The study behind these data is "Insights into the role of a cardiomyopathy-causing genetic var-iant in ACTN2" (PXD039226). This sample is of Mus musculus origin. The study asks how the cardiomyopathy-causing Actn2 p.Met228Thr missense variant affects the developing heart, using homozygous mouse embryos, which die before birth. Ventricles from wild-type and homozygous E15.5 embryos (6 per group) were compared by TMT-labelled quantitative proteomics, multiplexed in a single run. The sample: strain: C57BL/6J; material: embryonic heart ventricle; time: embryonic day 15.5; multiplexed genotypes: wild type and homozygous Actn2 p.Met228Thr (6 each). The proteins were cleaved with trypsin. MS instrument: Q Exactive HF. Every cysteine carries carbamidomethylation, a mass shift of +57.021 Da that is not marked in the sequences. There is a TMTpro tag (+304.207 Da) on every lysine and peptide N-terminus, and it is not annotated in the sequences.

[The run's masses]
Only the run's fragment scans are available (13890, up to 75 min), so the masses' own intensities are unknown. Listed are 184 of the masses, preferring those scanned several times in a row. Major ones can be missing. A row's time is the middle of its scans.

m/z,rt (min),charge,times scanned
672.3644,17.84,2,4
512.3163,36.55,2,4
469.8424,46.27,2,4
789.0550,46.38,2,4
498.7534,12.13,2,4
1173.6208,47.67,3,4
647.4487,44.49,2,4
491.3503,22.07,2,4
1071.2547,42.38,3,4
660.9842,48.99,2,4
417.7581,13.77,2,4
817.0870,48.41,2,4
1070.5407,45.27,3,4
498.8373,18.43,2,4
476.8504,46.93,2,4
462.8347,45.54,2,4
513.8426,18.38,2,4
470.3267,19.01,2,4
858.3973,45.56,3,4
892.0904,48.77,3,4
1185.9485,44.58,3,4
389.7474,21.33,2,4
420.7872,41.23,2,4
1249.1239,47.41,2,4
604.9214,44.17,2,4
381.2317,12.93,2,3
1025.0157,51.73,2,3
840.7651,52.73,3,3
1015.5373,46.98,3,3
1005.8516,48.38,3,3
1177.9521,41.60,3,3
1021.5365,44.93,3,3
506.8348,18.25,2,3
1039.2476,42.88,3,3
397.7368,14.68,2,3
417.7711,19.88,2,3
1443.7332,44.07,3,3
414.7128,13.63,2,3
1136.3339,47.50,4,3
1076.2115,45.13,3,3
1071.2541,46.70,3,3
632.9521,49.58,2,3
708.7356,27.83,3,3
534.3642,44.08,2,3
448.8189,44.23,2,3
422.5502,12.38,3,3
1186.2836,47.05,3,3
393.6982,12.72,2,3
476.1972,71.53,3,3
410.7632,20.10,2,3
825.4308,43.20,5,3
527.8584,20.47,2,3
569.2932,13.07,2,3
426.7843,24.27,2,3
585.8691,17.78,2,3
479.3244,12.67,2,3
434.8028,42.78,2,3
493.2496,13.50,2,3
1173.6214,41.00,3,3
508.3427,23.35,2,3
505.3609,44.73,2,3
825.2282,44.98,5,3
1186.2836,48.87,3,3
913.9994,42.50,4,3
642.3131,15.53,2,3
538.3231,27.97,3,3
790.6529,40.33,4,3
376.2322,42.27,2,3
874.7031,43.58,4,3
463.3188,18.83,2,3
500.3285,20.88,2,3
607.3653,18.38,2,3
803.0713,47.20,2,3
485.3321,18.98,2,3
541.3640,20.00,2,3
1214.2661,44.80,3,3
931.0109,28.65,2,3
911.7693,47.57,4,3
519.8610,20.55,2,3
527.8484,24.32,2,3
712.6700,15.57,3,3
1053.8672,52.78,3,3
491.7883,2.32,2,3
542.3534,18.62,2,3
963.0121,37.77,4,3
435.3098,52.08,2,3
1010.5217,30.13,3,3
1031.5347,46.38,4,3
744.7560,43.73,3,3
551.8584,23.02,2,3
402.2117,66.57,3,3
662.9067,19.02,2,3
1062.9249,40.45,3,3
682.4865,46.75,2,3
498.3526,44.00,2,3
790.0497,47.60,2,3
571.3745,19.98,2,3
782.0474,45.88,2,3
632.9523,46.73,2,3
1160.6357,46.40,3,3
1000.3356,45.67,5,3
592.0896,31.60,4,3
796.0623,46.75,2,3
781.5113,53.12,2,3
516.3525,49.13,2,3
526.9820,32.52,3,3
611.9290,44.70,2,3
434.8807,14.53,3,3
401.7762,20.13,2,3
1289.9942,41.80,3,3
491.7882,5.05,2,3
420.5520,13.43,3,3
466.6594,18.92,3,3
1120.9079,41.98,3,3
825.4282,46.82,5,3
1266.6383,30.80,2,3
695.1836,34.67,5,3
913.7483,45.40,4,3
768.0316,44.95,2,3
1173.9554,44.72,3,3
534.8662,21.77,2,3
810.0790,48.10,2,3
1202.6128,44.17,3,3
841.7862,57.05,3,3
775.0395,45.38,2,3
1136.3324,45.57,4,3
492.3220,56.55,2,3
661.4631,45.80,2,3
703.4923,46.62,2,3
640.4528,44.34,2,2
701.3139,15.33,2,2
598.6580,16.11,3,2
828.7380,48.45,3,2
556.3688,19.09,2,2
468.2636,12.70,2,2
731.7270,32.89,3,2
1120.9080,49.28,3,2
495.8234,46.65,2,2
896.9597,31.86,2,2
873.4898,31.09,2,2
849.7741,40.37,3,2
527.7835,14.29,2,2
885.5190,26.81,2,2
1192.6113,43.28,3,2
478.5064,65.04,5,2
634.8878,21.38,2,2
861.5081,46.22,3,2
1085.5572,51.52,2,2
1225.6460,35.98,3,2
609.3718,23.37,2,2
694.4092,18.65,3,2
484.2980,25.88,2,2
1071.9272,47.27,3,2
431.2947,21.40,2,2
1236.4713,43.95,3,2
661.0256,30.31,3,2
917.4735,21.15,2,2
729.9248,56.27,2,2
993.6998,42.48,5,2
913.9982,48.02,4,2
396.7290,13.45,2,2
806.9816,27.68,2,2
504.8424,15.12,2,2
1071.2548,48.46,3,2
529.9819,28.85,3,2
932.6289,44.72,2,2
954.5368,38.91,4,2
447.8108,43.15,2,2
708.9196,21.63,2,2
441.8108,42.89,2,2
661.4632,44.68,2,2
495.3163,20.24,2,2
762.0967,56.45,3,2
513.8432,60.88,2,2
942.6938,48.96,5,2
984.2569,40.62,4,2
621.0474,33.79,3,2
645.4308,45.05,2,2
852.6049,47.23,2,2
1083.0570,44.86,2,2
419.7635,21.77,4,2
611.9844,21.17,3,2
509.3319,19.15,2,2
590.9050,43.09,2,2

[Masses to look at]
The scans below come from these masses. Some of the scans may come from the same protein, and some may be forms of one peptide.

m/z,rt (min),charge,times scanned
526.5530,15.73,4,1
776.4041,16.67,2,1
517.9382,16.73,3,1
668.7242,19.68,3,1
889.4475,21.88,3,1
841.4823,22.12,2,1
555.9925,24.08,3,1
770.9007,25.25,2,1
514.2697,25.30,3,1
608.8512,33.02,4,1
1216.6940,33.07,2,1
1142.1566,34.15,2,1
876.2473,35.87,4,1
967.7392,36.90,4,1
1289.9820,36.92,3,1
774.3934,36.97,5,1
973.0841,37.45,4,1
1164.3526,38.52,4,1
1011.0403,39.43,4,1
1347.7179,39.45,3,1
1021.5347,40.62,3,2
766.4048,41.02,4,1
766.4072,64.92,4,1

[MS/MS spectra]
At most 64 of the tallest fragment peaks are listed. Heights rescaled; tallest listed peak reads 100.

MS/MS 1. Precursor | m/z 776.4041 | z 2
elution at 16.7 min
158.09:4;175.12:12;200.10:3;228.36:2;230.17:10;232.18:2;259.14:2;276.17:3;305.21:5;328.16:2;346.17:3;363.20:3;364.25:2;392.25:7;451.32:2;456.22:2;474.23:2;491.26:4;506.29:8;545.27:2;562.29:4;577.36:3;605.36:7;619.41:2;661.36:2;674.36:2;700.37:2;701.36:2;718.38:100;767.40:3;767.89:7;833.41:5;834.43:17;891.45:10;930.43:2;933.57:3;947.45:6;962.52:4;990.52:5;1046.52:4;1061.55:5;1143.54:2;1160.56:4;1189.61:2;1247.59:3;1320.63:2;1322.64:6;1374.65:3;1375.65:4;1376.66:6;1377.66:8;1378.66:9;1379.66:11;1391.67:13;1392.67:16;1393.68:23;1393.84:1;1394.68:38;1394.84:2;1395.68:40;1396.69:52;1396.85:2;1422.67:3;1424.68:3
Ions assigned:
mz,ion
175.12,y1+ +R
276.17,y2+ +T
363.20,y3+ +S
491.26,y4+ +Q
562.29,y5+ +A
661.36,y6+ +V
718.38,y7+ +G
833.41,y8+ +D
947.45,y9+ +N
474.23,y9++
1046.52,y10+ +V
1160.56,y11+ +N
392.25,b1+ +S
506.29,b2+ +N
605.36,b3+ +V
834.43,b5+ +ND
891.45,b6+ +G
990.52,b7+ +V
1061.55,b8+ +A
1189.61,b9+ +Q
158.09,y1-NH3+
259.14,y2-NH3+
346.17,y3-NH3+
545.27,y5-NH3+
700.37,y7-H2O+
701.36,y7-NH3+
930.43,y9-NH3+
1143.54,y11-NH3+
364.25,a1+
577.36,a3+
962.52,a7+
767.40,p-H2O++
767.89,p-NH3++
200.10,int. AQ
328.16,int. NVN
305.21,tag ion
Possible peptides:
#1 SNVNDGVAQSTR (99%)
Protein: Triosephosphate isomerase (Tpi1, P17751)

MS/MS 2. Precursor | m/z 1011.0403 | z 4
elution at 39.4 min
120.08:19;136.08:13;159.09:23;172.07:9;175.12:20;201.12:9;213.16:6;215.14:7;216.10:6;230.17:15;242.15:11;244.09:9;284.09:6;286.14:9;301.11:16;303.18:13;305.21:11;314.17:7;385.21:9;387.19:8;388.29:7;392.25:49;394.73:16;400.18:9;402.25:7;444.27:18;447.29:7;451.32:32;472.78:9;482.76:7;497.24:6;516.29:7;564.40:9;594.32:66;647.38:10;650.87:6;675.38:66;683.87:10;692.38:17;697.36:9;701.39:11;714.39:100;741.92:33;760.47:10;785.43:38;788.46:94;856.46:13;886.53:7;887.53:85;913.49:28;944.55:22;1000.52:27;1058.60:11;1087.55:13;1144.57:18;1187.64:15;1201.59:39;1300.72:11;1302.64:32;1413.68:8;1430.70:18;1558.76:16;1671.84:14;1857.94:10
Ions assigned:
mz,ion
175.12,y1+ +R
303.18,y2+ +Q
402.25,y3+ +V
516.29,y4+ +N
714.39,y6+ +PT
785.43,y7+ +A
856.46,y8+ +A
913.49,y9+ +G
1000.52,y10+ +S
1087.55,y11+ +S
1144.57,y12+ +G
1201.59,y13+ +G
1302.64,y14+ +T
1430.70,y15+ +Q
1558.76,y16+ +Q
1671.84,y17+ +L
1857.94,y19+ +SV
392.25,b1+ +S
675.38,b3+ +PW
788.46,b4+ +L
887.53,b5+ +V
944.55,b6+ +G
1058.60,b7+ +N
1187.64,b8+ +E
1300.72,b9+ +L
697.36,y6-NH3+
1413.68,y15-NH3+
647.38,a3+
760.47,a4+
172.07,int. GN
201.12,int. TV
213.16,int. LV
215.14,int. LT
216.10,int. TN
242.15,int. LQ
244.09,int. NE
286.14,int. VAD
301.11,int. GNE
314.17,int. DVV
385.21,int. VADV
387.19,int. TVAD
400.18,int. VGNE
159.09,immonium W
305.21,tag ion
Possible peptides:
#1 SPWLVGNELTVADVVLWSVLQQTGGSSGAAPTNVQR (99%)
Protein: Aminoacyl tRNA synthase complex-interacting multifunctional protein 2 (Aimp2, Q8R010)

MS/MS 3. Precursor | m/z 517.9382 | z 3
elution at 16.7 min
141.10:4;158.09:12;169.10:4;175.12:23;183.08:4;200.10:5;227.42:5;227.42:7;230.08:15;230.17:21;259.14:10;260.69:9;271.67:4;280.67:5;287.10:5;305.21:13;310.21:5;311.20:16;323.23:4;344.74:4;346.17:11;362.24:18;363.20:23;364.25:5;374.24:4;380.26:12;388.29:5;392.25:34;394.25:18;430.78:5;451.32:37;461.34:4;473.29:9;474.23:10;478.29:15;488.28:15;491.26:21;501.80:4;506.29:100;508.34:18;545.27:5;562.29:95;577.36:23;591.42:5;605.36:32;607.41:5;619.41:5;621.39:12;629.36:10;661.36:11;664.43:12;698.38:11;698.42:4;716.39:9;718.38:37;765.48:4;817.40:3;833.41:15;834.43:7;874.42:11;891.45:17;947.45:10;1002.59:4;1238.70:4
Same neutral mass as scan 1, in a different charge state and at about the same time. Shared peaks include scan 1's y3+, y4+, y5+, y6+, y7+, y8+, y9+ and y9++.
Ions assigned:
mz,ion
175.12,y1+ +R
363.20,y3+ +ST
491.26,y4+ +Q
562.29,y5+ +A
661.36,y6+ +V
718.38,y7+ +G
833.41,y8+ +D
947.45,y9+ +N
474.23,y9++
392.25,b1+ +S
506.29,b2+ +N
605.36,b3+ +V
834.43,b5+ +ND
891.45,b6+ +G
158.09,y1-NH3+
259.14,y2-NH3+
346.17,y3-NH3+
545.27,y5-NH3+
488.28,b2-H2O+
817.40,b5-NH3+
874.42,b6-NH3+
364.25,a1+
478.29,a2+
577.36,a3+
200.10,int. AQ
230.08,int. ND
287.10,int. NDG
305.21,tag ion
Possible peptides:
#1 SNVNDGVAQSTR (99%)
Protein: Triosephosphate isomerase (Tpi1, P17751)

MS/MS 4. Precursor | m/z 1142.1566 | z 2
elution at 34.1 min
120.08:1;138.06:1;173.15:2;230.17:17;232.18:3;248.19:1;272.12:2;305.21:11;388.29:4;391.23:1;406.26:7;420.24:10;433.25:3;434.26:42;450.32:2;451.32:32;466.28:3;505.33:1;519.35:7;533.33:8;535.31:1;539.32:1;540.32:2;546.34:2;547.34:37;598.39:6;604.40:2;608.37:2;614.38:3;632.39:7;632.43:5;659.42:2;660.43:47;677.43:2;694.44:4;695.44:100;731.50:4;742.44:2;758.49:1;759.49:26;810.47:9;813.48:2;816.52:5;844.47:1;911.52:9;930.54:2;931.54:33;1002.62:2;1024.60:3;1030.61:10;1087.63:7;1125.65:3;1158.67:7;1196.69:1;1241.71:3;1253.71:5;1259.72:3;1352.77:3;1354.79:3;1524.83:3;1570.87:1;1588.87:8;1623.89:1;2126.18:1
Ions assigned:
mz,ion
451.32,y1+ +K
598.39,y2+ +F
695.44,y3+ +P
810.47,y4+ +D
911.52,y5+ +T
1024.60,y6+ +I
1125.65,y7+ +T
1196.69,y8+ +A
1253.71,y9+ +G
1352.77,y10+ +V
1524.83,y12+ +GD
1623.89,y13+ +V
434.26,b1+ +E
547.34,b2+ +I
660.43,b3+ +L
759.49,b4+ +V
816.52,b5+ +G
931.54,b6+ +D
1030.61,b7+ +V
1087.63,b8+ +G
1158.67,b9+ +A
1259.72,b10+ +T
1588.87,b13+ +ITD
677.43,y3-H2O+
1241.71,b10-H2O+
1354.79,b11-H2O+
1570.87,b13-H2O+
406.26,a1+
519.35,a2+
632.43,a3+
731.50,a4+
1002.62,a7+
272.12,int. VGD
120.08,immonium F
305.21,tag ion
Possible peptides:
#1 EILVGDVGATITDPFK (99%)
Protein: Destrin (Dstn, Q9R0P5)

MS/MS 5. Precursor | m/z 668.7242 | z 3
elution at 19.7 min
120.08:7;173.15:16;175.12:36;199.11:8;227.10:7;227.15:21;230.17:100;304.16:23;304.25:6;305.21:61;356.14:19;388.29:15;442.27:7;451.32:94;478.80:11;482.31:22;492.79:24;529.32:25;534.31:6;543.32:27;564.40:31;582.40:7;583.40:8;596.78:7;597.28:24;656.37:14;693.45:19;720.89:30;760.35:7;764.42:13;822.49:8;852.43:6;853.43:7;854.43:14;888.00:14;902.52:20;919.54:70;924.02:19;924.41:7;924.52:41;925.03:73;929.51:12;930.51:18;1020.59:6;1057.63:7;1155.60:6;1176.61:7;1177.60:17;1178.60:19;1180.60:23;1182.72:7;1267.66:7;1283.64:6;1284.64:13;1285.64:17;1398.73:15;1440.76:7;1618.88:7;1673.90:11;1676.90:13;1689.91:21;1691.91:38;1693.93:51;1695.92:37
Ions assigned:
mz,ion
451.32,y1+ +K
564.40,y2+ +I
693.45,y3+ +E
822.49,y4+ +E
919.54,y5+ +P
1020.59,y6+ +T
1267.66,y8+ +CS
492.79,b3++ +KCS
543.32,b4++ +T
656.37,b6++ +PE
1440.76,b7+ +E
720.89,b7++
902.52,y5-NH3+
534.31,b4-H2O++
356.14,int. PEE
305.21,tag ion
Possible peptides:
#1 KCSTPEEIK (99%)
Protein: Destrin (Dstn, Q9R0P5)

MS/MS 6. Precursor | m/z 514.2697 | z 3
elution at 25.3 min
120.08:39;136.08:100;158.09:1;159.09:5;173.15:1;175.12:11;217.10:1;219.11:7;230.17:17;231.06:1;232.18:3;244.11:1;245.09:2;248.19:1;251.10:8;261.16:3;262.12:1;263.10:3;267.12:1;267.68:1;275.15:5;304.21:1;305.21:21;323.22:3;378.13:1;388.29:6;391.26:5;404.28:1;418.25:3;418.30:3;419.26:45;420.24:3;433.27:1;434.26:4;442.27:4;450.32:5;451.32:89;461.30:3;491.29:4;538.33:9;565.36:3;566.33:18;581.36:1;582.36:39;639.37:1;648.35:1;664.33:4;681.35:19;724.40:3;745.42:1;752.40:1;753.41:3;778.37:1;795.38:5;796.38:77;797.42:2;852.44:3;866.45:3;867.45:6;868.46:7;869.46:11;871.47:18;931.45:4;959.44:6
Ions assigned:
mz,ion
451.32,y1+ +K
582.36,y2+ +M
745.42,y3+ +Y
419.26,b1+ +N
566.33,b2+ +F
681.35,b3+ +D
796.38,b4+ +D
959.44,b5+ +Y
664.33,b3-NH3+
778.37,b4-H2O+
391.26,a1+
538.33,a2+
931.45,a5+
231.06,int. DD
263.10,int. FD
378.13,int. FDD
120.08,immonium F
136.08,immonium Y
305.21,tag ion
Possible peptides:
#1 NFDDYMK (99%)
Protein: Fatty acid-binding protein, heart (Fabp3, P11404) (or a close relative)

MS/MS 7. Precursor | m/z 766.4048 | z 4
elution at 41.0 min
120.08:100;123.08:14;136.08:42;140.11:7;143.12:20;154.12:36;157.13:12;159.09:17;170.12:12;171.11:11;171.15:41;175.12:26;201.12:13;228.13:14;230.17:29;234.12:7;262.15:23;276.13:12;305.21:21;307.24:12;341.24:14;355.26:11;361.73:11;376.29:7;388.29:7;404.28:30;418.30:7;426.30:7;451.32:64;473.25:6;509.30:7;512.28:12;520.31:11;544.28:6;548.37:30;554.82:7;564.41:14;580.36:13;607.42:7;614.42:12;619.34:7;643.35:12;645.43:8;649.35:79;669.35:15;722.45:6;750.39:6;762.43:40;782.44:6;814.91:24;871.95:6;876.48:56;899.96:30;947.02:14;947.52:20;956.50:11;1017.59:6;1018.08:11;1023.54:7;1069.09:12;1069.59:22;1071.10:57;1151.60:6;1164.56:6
Ions assigned:
mz,ion
451.32,y1+ +K
607.42,y2+ +R
722.45,y3+ +D
361.73,y3++
554.82,y7++
619.34,y8++ +E
750.39,y10++ +FD
814.91,y11++ +E
899.96,y13++ +GI
956.50,y14++ +L
520.31,b2+ +NT
649.35,b3+ +E
762.43,b4+ +I
876.48,b5+ +N
1023.54,b6+ +F
1151.60,b7+ +Q
120.08,immonium F
305.21,tag ion
Possible peptides:
#1 NTEINFQLGIEFDEVTADDRK (99%)
Protein: Fatty acid-binding protein, heart (Fabp3, P11404)

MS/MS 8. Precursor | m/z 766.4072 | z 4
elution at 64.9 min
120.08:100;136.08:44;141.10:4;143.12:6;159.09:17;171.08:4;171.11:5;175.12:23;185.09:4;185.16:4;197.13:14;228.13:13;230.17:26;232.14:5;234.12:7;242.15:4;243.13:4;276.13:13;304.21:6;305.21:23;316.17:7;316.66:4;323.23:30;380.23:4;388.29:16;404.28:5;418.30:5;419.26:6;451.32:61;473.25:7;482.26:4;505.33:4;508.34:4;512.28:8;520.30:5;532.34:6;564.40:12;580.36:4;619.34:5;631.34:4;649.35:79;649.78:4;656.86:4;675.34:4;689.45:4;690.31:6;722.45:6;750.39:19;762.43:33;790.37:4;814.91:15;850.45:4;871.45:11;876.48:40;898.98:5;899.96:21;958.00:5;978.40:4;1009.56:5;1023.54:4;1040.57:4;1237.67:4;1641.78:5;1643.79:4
The same precursor as scan 7, but 24 min later. Shared peaks include that scan's b5+, b6+, y1+, y3+, y8++, y10++, y11++ and y13++.
Ions assigned:
mz,ion
451.32,y1+ +K
304.21,y2++ +R
722.45,y3+ +D
1009.56,y6+ +TAD
1237.67,y8+ +EV
619.34,y8++
750.39,y10++ +FD
814.91,y11++ +E
871.45,y12++ +I
899.96,y13++ +G
419.26,b1+ +N
520.30,b2+ +T
649.35,b3+ +E
762.43,b4+ +I
876.48,b5+ +N
1023.54,b6+ +F
631.34,b3-H2O+
143.12,int. LG-CO
171.11,int. LG
228.13,int. IN
242.15,int. QL
243.13,int. EI
276.13,int. FQ
120.08,immonium F
305.21,tag ion
Possible peptides:
#1 NTEINFQLGIEFDEVTADDRK (90%)
Protein: Fatty acid-binding protein, heart (Fabp3, P11404)

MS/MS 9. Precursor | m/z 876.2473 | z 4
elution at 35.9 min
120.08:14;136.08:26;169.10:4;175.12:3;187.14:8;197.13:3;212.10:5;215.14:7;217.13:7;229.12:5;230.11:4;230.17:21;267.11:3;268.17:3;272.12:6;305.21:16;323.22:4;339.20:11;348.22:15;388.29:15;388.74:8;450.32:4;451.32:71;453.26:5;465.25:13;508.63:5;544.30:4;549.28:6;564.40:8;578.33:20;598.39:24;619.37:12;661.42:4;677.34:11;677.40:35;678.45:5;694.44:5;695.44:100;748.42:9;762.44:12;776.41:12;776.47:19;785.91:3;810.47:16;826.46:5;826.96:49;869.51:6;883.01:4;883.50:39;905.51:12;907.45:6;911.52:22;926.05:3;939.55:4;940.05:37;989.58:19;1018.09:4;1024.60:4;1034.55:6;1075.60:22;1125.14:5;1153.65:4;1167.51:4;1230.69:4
Against scan 4, this peptide measures about 1218.66 Da heavier. The peaks in common include that scan's y1+, y2+, y3+, y4+, y5+ and y6+.
Ions assigned:
mz,ion
451.32,y1+ +K
598.39,y2+ +F
695.44,y3+ +P
348.22,y3++
810.47,y4+ +D
911.52,y5+ +T
1024.60,y6+ +I
465.25,b1+ +C
578.33,b2+ +I
677.40,b3+ +V
776.47,b4+ +V
905.51,b5+ +E
1034.55,b6+ +E
762.44,b8++ +GK
826.96,b9++ +E
883.50,b10++ +I
940.05,b11++ +L
989.58,b12++ +V
1018.09,b13++ +G
1075.60,b14++ +D
1125.14,b15++ +V
1153.65,b16++ +G
1230.69,b18-H2O++
187.14,int. TI-CO
197.13,int. TI-H2O
212.10,int. GAT-H2O
215.14,int. TI
229.12,int. VE
230.11,int. GAT
272.12,int. VGD
619.37,int. EGK
748.42,int. EEGK
120.08,immonium F
305.21,tag ion
Possible peptides:
#1 CIVVEEGKEILVGDVGATITDPFK (99%)
Protein: Destrin (Dstn, Q9R0P5)

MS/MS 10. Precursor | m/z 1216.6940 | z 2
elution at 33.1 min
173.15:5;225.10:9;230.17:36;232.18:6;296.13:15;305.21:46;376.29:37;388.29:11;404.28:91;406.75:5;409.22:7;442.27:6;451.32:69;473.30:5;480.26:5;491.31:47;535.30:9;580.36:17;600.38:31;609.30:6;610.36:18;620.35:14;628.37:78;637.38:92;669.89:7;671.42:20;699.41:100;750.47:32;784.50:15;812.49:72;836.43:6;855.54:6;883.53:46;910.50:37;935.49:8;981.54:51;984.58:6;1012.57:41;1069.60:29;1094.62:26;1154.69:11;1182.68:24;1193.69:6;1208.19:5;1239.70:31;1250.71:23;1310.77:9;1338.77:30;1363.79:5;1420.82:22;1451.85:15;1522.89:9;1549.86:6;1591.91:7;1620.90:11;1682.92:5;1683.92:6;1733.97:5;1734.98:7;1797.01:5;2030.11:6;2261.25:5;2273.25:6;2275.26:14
Ions assigned:
mz,ion
451.32,y1+ +K
580.36,y2+ +E
637.38,y3+ +G
750.47,y4+ +I
910.50,y5+ +C
981.54,y6+ +A
1094.62,y7+ +I
1193.69,y8+ +V
1250.71,y9+ +G
1363.79,y10+ +L
1420.82,y11+ +G
1549.86,y12+ +E
1620.90,y13+ +A
1733.97,y14+ +L
404.28,b1+ +V
491.31,b2+ +S
628.37,b3+ +H
699.41,b4+ +A
812.49,b5+ +L
883.53,b6+ +A
1012.57,b7+ +E
1069.60,b8+ +G
1182.68,b9+ +L
1239.70,b10+ +G
620.35,b10++
1338.77,b11+ +V
669.89,b11++
1451.85,b12+ +I
1522.89,b13+ +A
1682.92,b14+ +C
473.30,b2-H2O+
610.36,b3-H2O+
376.29,a1+
600.38,a3+
671.42,a4+
784.50,a5+
855.54,a6+
984.58,a7+
1154.69,a9+
1310.77,a11+
1208.19,p-NH3++
225.10,int. SH
296.13,int. SHA
409.22,int. SHAL
305.21,tag ion
1683.92,b14+ iso1
1734.98,y14+ iso1
Possible peptides:
#1 VSHALAEGLGVIACIGEK (99%)
Protein: Triosephosphate isomerase (Tpi1, P17751)

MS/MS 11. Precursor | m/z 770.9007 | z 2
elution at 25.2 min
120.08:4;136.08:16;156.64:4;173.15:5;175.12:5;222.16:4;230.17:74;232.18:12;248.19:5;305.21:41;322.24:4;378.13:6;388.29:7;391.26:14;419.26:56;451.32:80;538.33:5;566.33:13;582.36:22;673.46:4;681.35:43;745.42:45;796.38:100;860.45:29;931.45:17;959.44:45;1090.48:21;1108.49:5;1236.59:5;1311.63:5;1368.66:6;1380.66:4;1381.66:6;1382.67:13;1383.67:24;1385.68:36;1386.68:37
Same neutral mass as scan 6, at another charge and at about the same time. Recurring here: that scan's b1+, b2+, b3+, b4+, b5+, y1+, y2+ and y3+.
Ions assigned:
mz,ion
451.32,y1+ +K
582.36,y2+ +M
745.42,y3+ +Y
860.45,y4+ +D
419.26,b1+ +N
566.33,b2+ +F
681.35,b3+ +D
796.38,b4+ +D
959.44,b5+ +Y
1090.48,b6+ +M
391.26,a1+
538.33,a2+
931.45,a5+
378.13,int. FDD
120.08,immonium F
136.08,immonium Y
305.21,tag ion
Possible peptides:
#1 NFDDYMK (99%)
Protein: Fatty acid-binding protein, heart (Fabp3, P11404) (or a close relative)

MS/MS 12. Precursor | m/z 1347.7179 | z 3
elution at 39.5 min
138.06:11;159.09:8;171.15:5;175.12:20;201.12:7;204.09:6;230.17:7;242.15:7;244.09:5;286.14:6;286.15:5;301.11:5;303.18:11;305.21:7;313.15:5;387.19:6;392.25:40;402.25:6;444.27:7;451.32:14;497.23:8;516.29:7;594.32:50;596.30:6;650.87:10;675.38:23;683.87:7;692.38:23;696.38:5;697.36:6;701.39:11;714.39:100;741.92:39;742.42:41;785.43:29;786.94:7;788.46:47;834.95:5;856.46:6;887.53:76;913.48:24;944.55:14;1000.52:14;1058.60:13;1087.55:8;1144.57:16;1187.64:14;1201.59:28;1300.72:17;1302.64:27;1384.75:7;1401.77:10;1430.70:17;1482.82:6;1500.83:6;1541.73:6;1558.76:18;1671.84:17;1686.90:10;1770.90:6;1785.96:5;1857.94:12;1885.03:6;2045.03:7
Same neutral mass as scan 2, in a different charge state and at about the same time. Shared peaks include scan 2's y11+, y12+, y13+, y14+, y15+, y16+, y17+ and y19+.
Ions assigned:
mz,ion
175.12,y1+ +R
303.18,y2+ +Q
402.25,y3+ +V
516.29,y4+ +N
714.39,y6+ +PT
785.43,y7+ +A
856.46,y8+ +A
913.48,y9+ +G
1000.52,y10+ +S
1087.55,y11+ +S
1144.57,y12+ +G
1201.59,y13+ +G
1302.64,y14+ +T
1430.70,y15+ +Q
1558.76,y16+ +Q
1671.84,y17+ +L
1770.90,y18+ +V
1857.94,y19+ +S
392.25,b1+ +S
675.38,b3+ +PW
788.46,b4+ +L
887.53,b5+ +V
944.55,b6+ +G
1058.60,b7+ +N
1187.64,b8+ +E
1300.72,b9+ +L
1401.77,b10+ +T
1500.83,b11+ +V
1686.90,b13+ +AD
1785.96,b14+ +V
1885.03,b15+ +V
286.15,y2-NH3+
696.38,y6-H2O+
697.36,y6-NH3+
1541.73,y16-NH3+
1384.75,b10-NH3+
1482.82,b11-H2O+
201.12,int. TV
242.15,int. LQ
244.09,int. NE
286.14,int. VAD
301.11,int. GNE
313.15,int. PTN
387.19,int. TVAD
159.09,immonium W
305.21,tag ion
Possible peptides:
#1 SPWLVGNELTVADVVLWSVLQQTGGSSGAAPTNVQR (99%)
Protein: Aminoacyl tRNA synthase complex-interacting multifunctional protein 2 (Aimp2, Q8R010)

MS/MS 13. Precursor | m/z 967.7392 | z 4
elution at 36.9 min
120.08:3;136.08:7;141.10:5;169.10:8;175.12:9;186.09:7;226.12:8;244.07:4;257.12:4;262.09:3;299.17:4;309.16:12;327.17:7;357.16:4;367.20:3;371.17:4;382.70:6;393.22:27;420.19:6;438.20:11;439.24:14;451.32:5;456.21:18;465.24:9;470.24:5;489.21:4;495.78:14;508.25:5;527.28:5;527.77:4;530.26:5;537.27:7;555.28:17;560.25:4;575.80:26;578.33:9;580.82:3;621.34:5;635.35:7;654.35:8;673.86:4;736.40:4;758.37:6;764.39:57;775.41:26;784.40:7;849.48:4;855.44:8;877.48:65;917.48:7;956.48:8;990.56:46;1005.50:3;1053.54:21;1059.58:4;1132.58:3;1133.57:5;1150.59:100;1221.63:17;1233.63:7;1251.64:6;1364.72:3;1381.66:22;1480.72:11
Ions assigned:
mz,ion
175.12,y1+ +R
393.22,y3+ +FA
508.25,y4+ +D
621.34,y5+ +I
784.40,y6+ +Y
855.44,y7+ +A
956.48,y8+ +T
1053.54,y9+ +P
575.80,y10++ +P
1221.63,y11+ +A
1381.66,y12+ +C
1480.72,y13+ +V
465.24,b1+ +C
578.33,b2+ +L
635.35,b3+ +G
764.39,b4+ +E
877.48,b5+ +L
990.56,b6+ +I
1150.59,b7+ +C
1251.64,b8+ +T
1364.72,b9+ +L
470.24,y8-NH3++
1133.57,y10-NH3+
1132.58,b7-H2O+
1233.63,b8-H2O+
736.40,a4+
849.48,a5+
141.10,int. PA-CO
169.10,int. PA
186.09,int. NA
226.12,int. PAG
244.07,int. CT-H2O
257.12,int. NAA
262.09,int. CT
299.17,int. LNA
327.17,int. PAGT
367.20,int. APPT
371.17,int. NAAN
456.21,int. PAGTE
489.21,int. CTLN
530.26,int. PPTAY
555.28,int. PAGTEV
120.08,immonium F
136.08,immonium Y
Possible peptides:
#1 CLGELICTLNAANVPAGTEVVCAPPTAYIDFAR (99%)
Protein: Triosephosphate isomerase (Tpi1, P17751)

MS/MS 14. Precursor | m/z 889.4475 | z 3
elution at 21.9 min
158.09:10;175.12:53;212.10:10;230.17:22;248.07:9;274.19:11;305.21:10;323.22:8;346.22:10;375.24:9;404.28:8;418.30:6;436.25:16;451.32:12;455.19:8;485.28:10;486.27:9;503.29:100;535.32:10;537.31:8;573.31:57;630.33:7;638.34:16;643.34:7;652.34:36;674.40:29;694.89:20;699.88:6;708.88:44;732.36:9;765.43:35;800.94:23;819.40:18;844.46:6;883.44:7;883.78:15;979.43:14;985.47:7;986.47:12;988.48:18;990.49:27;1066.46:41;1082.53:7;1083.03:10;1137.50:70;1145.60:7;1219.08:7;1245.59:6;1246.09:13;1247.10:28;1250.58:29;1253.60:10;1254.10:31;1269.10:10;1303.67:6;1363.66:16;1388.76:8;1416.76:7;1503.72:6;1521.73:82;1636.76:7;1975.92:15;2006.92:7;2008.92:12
Ions assigned:
mz,ion
175.12,y1+ +R
274.19,y2+ +V
375.24,y3+ +T
503.29,y4+ +Q
732.36,y6+ +ND
819.40,y7+ +S
979.43,y8+ +C
1066.46,y9+ +S
1137.50,y10+ +A
1250.58,y11+ +I
1363.66,y12+ +L
1521.73,y14+ +GT
1636.76,y15+ +D
1975.92,y18+ +PNQ
436.25,b1+ +M
535.32,b2+ +V
346.22,b3++ +R
1145.60,b7+
573.31,b7++
1303.67,b9+ +GT
652.34,b9++
1416.76,b10+ +L
708.88,b10++
765.43,b11++ +I
800.94,b12++ +A
844.46,b13++ +S
1082.53,b17++
158.09,y1-NH3+
485.28,y4-H2O+
486.27,y4-NH3+
1503.72,y14-H2O+
674.40,b3-NH3+
643.34,b9-H2O++
699.88,b10-H2O++
1388.76,a10+
883.44,p-H2O+++
883.78,p-NH3+++
212.10,int. PN
248.07,int. SC
455.19,int. PNQD
305.21,tag ion
1083.03,b17++ iso1
Possible peptides:
#1 MVRPNQDGTLIASCSNDQTVR (99%)
Protein: Platelet-activating factor acetylhydrolase IB subunit beta (Pafah1b1, P63005)

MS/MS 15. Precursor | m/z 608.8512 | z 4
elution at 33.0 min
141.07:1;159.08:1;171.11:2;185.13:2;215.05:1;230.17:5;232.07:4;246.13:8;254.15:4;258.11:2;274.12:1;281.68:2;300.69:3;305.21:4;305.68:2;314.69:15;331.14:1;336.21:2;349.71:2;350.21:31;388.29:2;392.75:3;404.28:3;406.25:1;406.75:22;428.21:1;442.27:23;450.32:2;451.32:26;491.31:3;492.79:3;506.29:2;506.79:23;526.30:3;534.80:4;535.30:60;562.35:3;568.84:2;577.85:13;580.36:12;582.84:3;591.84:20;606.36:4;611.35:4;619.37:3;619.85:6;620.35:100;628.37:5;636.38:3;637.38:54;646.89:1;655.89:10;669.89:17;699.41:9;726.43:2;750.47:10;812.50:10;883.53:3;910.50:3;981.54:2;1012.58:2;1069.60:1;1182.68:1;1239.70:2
Same neutral mass as scan 10, in a different charge state and at about the same time. Recurring here: that scan's b10++, b11++, y1+, y2+, y3+, y4+, y5+ and y6+.
Ions assigned:
mz,ion
451.32,y1+ +K
580.36,y2+ +E
637.38,y3+ +G
750.47,y4+ +I
910.50,y5+ +C
981.54,y6+ +A
404.28,b1+ +V
491.31,b2+ +S
628.37,b3+ +H
314.69,b3++
699.41,b4+ +A
350.21,b4++
812.50,b5+ +L
406.75,b5++
883.53,b6+ +A
442.27,b6++
1012.58,b7+ +E
506.79,b7++
1069.60,b8+ +G
535.30,b8++
1182.68,b9+ +L
591.84,b9++
1239.70,b10+ +G
620.35,b10++
669.89,b11++ +V
726.43,b12++ +I
562.35,y2-H2O+
281.68,y2-H2O++
619.37,y3-H2O+
305.68,b3-H2O++
526.30,b8-H2O++
582.84,b9-H2O++
611.35,b10-H2O++
171.11,int. GL
185.13,int. AL
232.07,int. AC
246.13,int. CI-CO
258.11,int. AEG
274.12,int. CI
331.14,int. CIG
305.21,tag ion
Possible peptides:
#1 VSHALAEGLGVIACIGEK (99%)
Protein: Triosephosphate isomerase (Tpi1, P17751)

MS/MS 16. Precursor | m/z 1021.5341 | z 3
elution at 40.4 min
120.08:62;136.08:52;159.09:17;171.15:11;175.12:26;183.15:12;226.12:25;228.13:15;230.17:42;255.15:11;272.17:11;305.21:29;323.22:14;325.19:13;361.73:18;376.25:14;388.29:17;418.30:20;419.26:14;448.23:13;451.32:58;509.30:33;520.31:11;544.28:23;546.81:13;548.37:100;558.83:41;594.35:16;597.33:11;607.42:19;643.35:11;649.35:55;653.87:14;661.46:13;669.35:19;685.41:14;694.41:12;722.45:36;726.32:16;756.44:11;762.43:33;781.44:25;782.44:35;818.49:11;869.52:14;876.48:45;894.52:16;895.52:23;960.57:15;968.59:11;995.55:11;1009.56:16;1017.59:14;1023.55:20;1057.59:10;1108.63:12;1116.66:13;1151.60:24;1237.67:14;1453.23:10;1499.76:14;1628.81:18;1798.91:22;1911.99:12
The same neutral mass as scan 7, in a different charge state. The peaks in common include scan 7's b4+, b5+, b6+, b7+, y1+, y2+, y3+ and y3++.
Ions assigned:
mz,ion
451.32,y1+ +K
607.42,y2+ +R
722.45,y3+ +D
361.73,y3++
1009.56,y6+ +TAD
1108.63,y7+ +V
1237.67,y8+ +E
1499.76,y10+ +FD
1628.81,y11+ +E
1798.91,y13+ +GI
1911.99,y14+ +L
419.26,b1+ +N
520.31,b2+ +T
649.35,b3+ +E
762.43,b4+ +I
876.48,b5+ +N
1023.55,b6+ +F
1151.60,b7+ +Q
995.55,a6+
120.08,immonium F
305.21,tag ion
Possible peptides:
#1 NTEINFQLGIEFDEVTADDRK (99%)
Protein: Fatty acid-binding protein, heart (Fabp3, P11404)
Probably mixed in: TALLDAAGVASLLTTAEAVVTEIPK, charge 3, m/z 1021.60; its peaks: y2+ 548.37, y3+ 661.46, b5+ 818.49, b7+ 960.57, b8+ 1017.59, b9+ 1116.66

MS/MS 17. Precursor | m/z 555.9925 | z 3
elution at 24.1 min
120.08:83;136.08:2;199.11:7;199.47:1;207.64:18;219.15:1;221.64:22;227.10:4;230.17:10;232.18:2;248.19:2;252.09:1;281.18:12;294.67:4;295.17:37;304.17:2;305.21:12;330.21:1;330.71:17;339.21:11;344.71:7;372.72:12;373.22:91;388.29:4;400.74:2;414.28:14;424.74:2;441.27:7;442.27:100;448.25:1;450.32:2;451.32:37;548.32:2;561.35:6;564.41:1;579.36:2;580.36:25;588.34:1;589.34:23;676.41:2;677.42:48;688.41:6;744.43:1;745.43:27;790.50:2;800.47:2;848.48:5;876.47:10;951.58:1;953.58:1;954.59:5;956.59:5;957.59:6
Ions assigned:
mz,ion
451.32,y1+ +K
580.36,y2+ +E
677.42,y3+ +P
339.21,y3++
790.50,y4+ +L
442.27,b1+ +H
221.64,b1++
589.34,b2+ +F
295.17,b2++
688.41,b3+ +V
344.71,b3++
745.43,b4+ +G
373.22,b4++
876.47,b5+ +M
330.21,y3-H2O++
414.28,a1+
561.35,a2+
848.48,a5+
199.11,int. PE-CO
227.10,int. PE
304.17,int. FVG
120.08,immonium F
305.21,tag ion
Possible peptides:
#1 HFVGMLPEK (99%)
Protein: Destrin (Dstn, Q9R0P5)

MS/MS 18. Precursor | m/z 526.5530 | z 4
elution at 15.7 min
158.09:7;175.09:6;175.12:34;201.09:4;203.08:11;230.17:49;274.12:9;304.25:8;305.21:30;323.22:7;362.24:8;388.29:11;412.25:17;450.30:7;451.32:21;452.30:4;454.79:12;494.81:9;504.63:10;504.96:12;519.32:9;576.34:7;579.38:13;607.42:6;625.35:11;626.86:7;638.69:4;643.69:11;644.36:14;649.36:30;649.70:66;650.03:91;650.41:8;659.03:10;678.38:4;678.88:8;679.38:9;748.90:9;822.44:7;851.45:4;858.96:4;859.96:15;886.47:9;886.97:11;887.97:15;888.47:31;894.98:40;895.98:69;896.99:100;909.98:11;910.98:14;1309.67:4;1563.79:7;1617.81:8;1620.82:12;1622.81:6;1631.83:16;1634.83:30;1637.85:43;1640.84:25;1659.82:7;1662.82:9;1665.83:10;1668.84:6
Ions assigned:
mz,ion
175.12,y1+ +R
607.42,y2+ +K
412.25,y4++ +SE
1309.67,y8+
362.24,b1+ +G
454.79,b3++ +KN
519.32,b4++ +E
576.34,b5++ +N
748.90,b8++ +ESE
158.09,y1-NH3+
305.21,tag ion
Possible peptides:
#1 GKNENESEKR (90%)
Protein: Eukaryotic translation initiation factor 1A, X-chromosomal (Eif1ax, Q8BMJ3) (or a close relative)

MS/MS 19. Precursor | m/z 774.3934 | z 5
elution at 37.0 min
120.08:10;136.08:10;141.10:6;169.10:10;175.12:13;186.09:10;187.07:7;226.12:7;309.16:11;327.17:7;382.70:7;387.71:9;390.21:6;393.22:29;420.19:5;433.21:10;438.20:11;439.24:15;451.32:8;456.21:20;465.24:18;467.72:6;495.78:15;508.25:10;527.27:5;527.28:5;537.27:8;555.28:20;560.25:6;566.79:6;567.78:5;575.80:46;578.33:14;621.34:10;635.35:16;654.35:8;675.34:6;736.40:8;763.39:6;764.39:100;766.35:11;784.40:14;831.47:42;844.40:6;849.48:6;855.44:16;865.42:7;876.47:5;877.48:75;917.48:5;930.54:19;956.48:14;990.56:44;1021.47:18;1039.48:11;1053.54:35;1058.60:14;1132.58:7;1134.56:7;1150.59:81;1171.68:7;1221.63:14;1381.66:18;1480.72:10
The same neutral mass as scan 13, in a different charge state and at about the same time. Recurring here: that scan's y6+, y7+, y8+, y9+, y10++, y11+, y12+ and y13+.
Ions assigned:
mz,ion
175.12,y1+ +R
393.22,y3+ +FA
508.25,y4+ +D
621.34,y5+ +I
784.40,y6+ +Y
855.44,y7+ +A
956.48,y8+ +T
1053.54,y9+ +P
527.27,y9++
575.80,y10++ +P
1221.63,y11+ +A
1381.66,y12+ +C
1480.72,y13+ +V
465.24,b1+ +C
578.33,b2+ +L
635.35,b3+ +G
764.39,b4+ +E
877.48,b5+ +L
990.56,b6+ +I
1150.59,b7+ +C
566.79,y10-H2O++
1132.58,b7-H2O+
736.40,a4+
849.48,a5+
141.10,int. PA-CO
169.10,int. PA
186.09,int. NA
187.07,int. GE
226.12,int. PAG
327.17,int. PAGT
456.21,int. PAGTE
555.28,int. PAGTEV
120.08,immonium F
136.08,immonium Y
Possible peptides:
#1 CLGELICTLNAANVPAGTEVVCAPPTAYIDFAR (99%)
Protein: Triosephosphate isomerase (Tpi1, P17751)

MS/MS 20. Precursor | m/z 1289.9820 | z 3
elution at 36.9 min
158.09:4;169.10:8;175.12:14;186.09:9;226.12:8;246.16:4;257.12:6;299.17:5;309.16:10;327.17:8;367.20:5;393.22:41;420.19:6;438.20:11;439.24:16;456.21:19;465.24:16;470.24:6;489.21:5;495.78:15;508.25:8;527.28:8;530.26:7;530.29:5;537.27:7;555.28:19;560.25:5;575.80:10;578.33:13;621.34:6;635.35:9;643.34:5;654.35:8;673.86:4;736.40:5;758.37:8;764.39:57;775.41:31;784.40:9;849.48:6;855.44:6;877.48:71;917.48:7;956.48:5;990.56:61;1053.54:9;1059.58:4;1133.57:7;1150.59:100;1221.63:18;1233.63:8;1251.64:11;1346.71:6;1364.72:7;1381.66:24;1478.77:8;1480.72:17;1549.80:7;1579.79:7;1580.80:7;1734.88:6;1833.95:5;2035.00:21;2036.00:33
The same neutral mass as scan 13, at another charge and at about the same time. Recurring here: that scan's y6+, y7+, y8+, y9+, y10++, y11+, y12+ and y13+.
Ions assigned:
mz,ion
175.12,y1+ +R
246.16,y2+ +A
393.22,y3+ +F
508.25,y4+ +D
621.34,y5+ +I
784.40,y6+ +Y
855.44,y7+ +A
956.48,y8+ +T
1053.54,y9+ +P
575.80,y10++ +P
1221.63,y11+ +A
1381.66,y12+ +C
1480.72,y13+ +V
1579.79,y14+ +V
2035.00,y19+
465.24,b1+ +C
578.33,b2+ +L
635.35,b3+ +G
764.39,b4+ +E
877.48,b5+ +L
990.56,b6+ +I
1150.59,b7+ +C
1251.64,b8+ +T
1364.72,b9+ +L
1478.77,b10+ +N
1549.80,b11+ +A
1734.88,b13+ +AN
1833.95,b14+ +V
158.09,y1-NH3+
470.24,y8-NH3++
1133.57,y10-NH3+
1233.63,b8-H2O+
1346.71,b9-H2O+
736.40,a4+
849.48,a5+
169.10,int. PA
186.09,int. NA
226.12,int. PAG
257.12,int. NAA
299.17,int. LNA
327.17,int. PAGT
367.20,int. APPT
456.21,int. PAGTE
489.21,int. CTLN
530.26,int. PPTAY
555.28,int. PAGTEV
643.34,int. PPTAYI
1580.80,y14+ iso1
2036.00,y19+ iso1
Possible peptides:
#1 CLGELICTLNAANVPAGTEVVCAPPTAYIDFAR (99%)
Protein: Triosephosphate isomerase (Tpi1, P17751)

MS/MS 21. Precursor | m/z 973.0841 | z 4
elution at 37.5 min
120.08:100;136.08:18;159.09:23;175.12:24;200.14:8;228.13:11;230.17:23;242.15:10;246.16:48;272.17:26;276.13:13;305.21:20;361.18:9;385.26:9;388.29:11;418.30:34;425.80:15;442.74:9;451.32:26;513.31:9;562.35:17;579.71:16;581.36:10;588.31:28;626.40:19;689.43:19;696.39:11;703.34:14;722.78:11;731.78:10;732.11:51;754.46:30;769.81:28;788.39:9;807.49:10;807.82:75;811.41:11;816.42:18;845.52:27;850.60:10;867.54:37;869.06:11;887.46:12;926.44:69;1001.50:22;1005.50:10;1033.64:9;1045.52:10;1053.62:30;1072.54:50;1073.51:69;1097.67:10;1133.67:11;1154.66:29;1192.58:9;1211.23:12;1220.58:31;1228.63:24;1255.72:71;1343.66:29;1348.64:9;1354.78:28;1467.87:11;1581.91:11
Ions assigned:
mz,ion
175.12,y1+ +R
272.17,y2+ +P
385.26,y3+ +I
513.31,y4+ +Q
626.40,y5+ +L
754.46,y6+ +Q
867.54,y7+ +L
1053.62,y8+ +W
1154.66,y9+ +T
1255.72,y10+ +T
1354.78,y11+ +V
1467.87,y12+ +L
1581.91,y13+ +N
418.30,b1+ +L
850.60,b2+ +K
425.80,b2++
869.06,b7++
579.71,b7+++
1033.64,b10++ +VTE
689.43,b10+++
1097.67,b11++ +Q
732.11,b11+++
769.81,b12+++ +L
1211.23,b13++ +N
807.82,b13+++
845.52,b14+++ +L
200.14,int. LN-CO
228.13,int. LN
242.15,int. QL
159.09,immonium W
305.21,tag ion
Possible peptides:
#1 LKPEIKDVTEQLNLVTTWLQLQIPR selected as M+1 (99%)
Protein: Proteasome activator complex subunit 1 (Psme1, P97371)

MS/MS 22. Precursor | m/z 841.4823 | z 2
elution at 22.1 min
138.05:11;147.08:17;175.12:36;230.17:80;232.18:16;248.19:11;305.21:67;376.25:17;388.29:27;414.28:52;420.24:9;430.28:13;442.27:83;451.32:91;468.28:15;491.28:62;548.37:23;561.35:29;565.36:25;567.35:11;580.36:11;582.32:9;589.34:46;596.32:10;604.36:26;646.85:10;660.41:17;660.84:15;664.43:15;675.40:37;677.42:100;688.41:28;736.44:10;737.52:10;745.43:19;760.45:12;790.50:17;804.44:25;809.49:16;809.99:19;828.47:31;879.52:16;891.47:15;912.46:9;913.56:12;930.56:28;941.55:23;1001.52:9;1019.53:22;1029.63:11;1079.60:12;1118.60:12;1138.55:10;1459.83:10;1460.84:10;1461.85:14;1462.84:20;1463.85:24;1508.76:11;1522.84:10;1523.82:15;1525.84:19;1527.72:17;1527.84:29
Against scan 17, this peptide measures about 15.99 Da heavier. Recurring here: scan 17's b1+, b2+, b3+, b4+, y1+, y2+, y3+ and y4+.
Ions assigned:
mz,ion
451.32,y1+ +K
580.36,y2+ +E
677.42,y3+ +P
790.50,y4+ +L
442.27,b1+ +H
589.34,b2+ +F
688.41,b3+ +V
745.43,b4+ +G
930.56,y6-CH4SO+
1029.63,y7-CH4SO+
828.47,b5-CH4SO+
941.55,b6-CH4SO+
414.28,a1+
561.35,a2+
660.41,a3+
809.49,p-CH4SO++
305.21,tag ion
809.99,p-CH4SO++ iso1
Possible peptides:
#1 HFVGM[+15.9949]LPEK (99%)
Protein: Destrin (Dstn, Q9R0P5)
Probably mixed in: ADIAESQVNK, charge 2, m/z 841.98; its peaks: b2+ 491.28, y2+ 565.36, b3+ 604.36, y3+ 664.43, b4+ 675.40, b5+ 804.44, y5+ 879.52, b6+ 891.47, b7+ 1019.53, y7+ 1079.60, b8+ 1118.60

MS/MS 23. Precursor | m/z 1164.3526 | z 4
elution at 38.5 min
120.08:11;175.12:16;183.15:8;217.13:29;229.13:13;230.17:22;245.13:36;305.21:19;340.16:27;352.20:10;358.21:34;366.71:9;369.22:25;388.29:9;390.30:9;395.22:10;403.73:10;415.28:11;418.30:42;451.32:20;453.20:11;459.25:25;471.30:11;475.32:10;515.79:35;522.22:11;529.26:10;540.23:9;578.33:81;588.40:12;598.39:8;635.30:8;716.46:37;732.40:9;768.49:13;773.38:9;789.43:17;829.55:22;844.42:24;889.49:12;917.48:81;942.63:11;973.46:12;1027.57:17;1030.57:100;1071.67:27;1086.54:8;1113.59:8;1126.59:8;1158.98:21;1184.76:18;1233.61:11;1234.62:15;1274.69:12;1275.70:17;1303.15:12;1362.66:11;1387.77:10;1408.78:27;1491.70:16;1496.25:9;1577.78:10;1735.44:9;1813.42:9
Ions assigned:
mz,ion
175.12,y1+ +R
369.22,y3+ +PP
529.26,y4+ +C
773.38,y6+ +ML
844.42,y7+ +A
973.46,y8+ +E
1086.54,y9+ +L
1233.61,y10+ +F
1362.66,y11+ +E
1491.70,y12+ +E
1126.59,y16++
1234.62,y18++ +TD
1303.15,y19++ +H
1496.25,y23++
1577.78,y24++ +Y
418.30,b1+ +L
578.33,b2+ +C
732.40,b4+ +PG
789.43,b5+ +G
917.48,b6+ +Q
1030.57,b7+ +L
1274.69,b9+ +PF
1387.77,b10+ +L
352.20,y3-NH3+
390.30,a1+
889.49,a6+
217.13,int. PF-CO
245.13,int. PF
340.16,int. PGGQ
358.21,int. LPF
471.30,int. LPFL
120.08,immonium F
305.21,tag ion
1275.70,b9+ iso1
Possible peptides:
#1 LCPGGQLPFLLYGTEVHTDTNKIEEFLEAMLCPPR (99%)
Protein: Chloride intracellular channel protein 1 (Clic1, Q9Z1Q5)

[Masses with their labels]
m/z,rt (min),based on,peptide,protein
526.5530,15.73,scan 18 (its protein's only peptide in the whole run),GKNENESEKR,Eif1ax (or a close relative) (rests on one peptide)
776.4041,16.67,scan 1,SNVNDGVAQSTR,Tpi1
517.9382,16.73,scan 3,SNVNDGVAQSTR,Tpi1
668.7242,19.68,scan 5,KCSTPEEIK,Dstn
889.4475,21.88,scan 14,MVRPNQDGTLIASCSNDQTVR,Pafah1b1
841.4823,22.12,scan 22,HFVGM[+15.9949]LPEK,Dstn
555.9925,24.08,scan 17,HFVGMLPEK,Dstn
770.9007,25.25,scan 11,NFDDYMK,Fabp3 (or a close relative)
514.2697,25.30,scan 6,NFDDYMK,Fabp3 (or a close relative)
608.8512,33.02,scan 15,VSHALAEGLGVIACIGEK,Tpi1
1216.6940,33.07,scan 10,VSHALAEGLGVIACIGEK,Tpi1
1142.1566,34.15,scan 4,EILVGDVGATITDPFK,Dstn
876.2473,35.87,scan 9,CIVVEEGKEILVGDVGATITDPFK,Dstn
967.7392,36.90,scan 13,CLGELICTLNAANVPAGTEVVCAPPTAYIDFAR,Tpi1
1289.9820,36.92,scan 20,CLGELICTLNAANVPAGTEVVCAPPTAYIDFAR,Tpi1
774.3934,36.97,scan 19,CLGELICTLNAANVPAGTEVVCAPPTAYIDFAR,Tpi1
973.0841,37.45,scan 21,LKPEIKDVTEQLNLVTTWLQLQIPR selected as M+1,Psme1
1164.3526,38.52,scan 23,LCPGGQLPFLLYGTEVHTDTNKIEEFLEAMLCPPR,Clic1
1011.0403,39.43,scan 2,SPWLVGNELTVADVVLWSVLQQTGGSSGAAPTNVQR,Aimp2
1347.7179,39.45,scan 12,SPWLVGNELTVADVVLWSVLQQTGGSSGAAPTNVQR,Aimp2
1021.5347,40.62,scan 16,NTEINFQLGIEFDEVTADDRK,Fabp3
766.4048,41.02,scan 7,NTEINFQLGIEFDEVTADDRK,Fabp3
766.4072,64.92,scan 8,NTEINFQLGIEFDEVTADDRK,Fabp3

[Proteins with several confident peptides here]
- Scans 1, 3, 10, 13, 15, 19 and 20: 3 peptides of Triosephosphate isomerase (Tpi1, P17751). These scans cover residues 21-53, 114-131 and 195-206 of its 249 residues.
- Scans 4, 5, 9, 17 and 22: 4 peptides of Destrin (Dstn, Q9R0P5). These scans cover residues 22-30 and 46-78 of its 165 residues.
- Scans 6, 7, 8, 11 and 16: 2 peptides of Fatty acid-binding protein, heart (Fabp3, P11404). These scans cover residues 16-22 and 60-80 of its 133 residues. 1 of the peptides could also come from a close relative.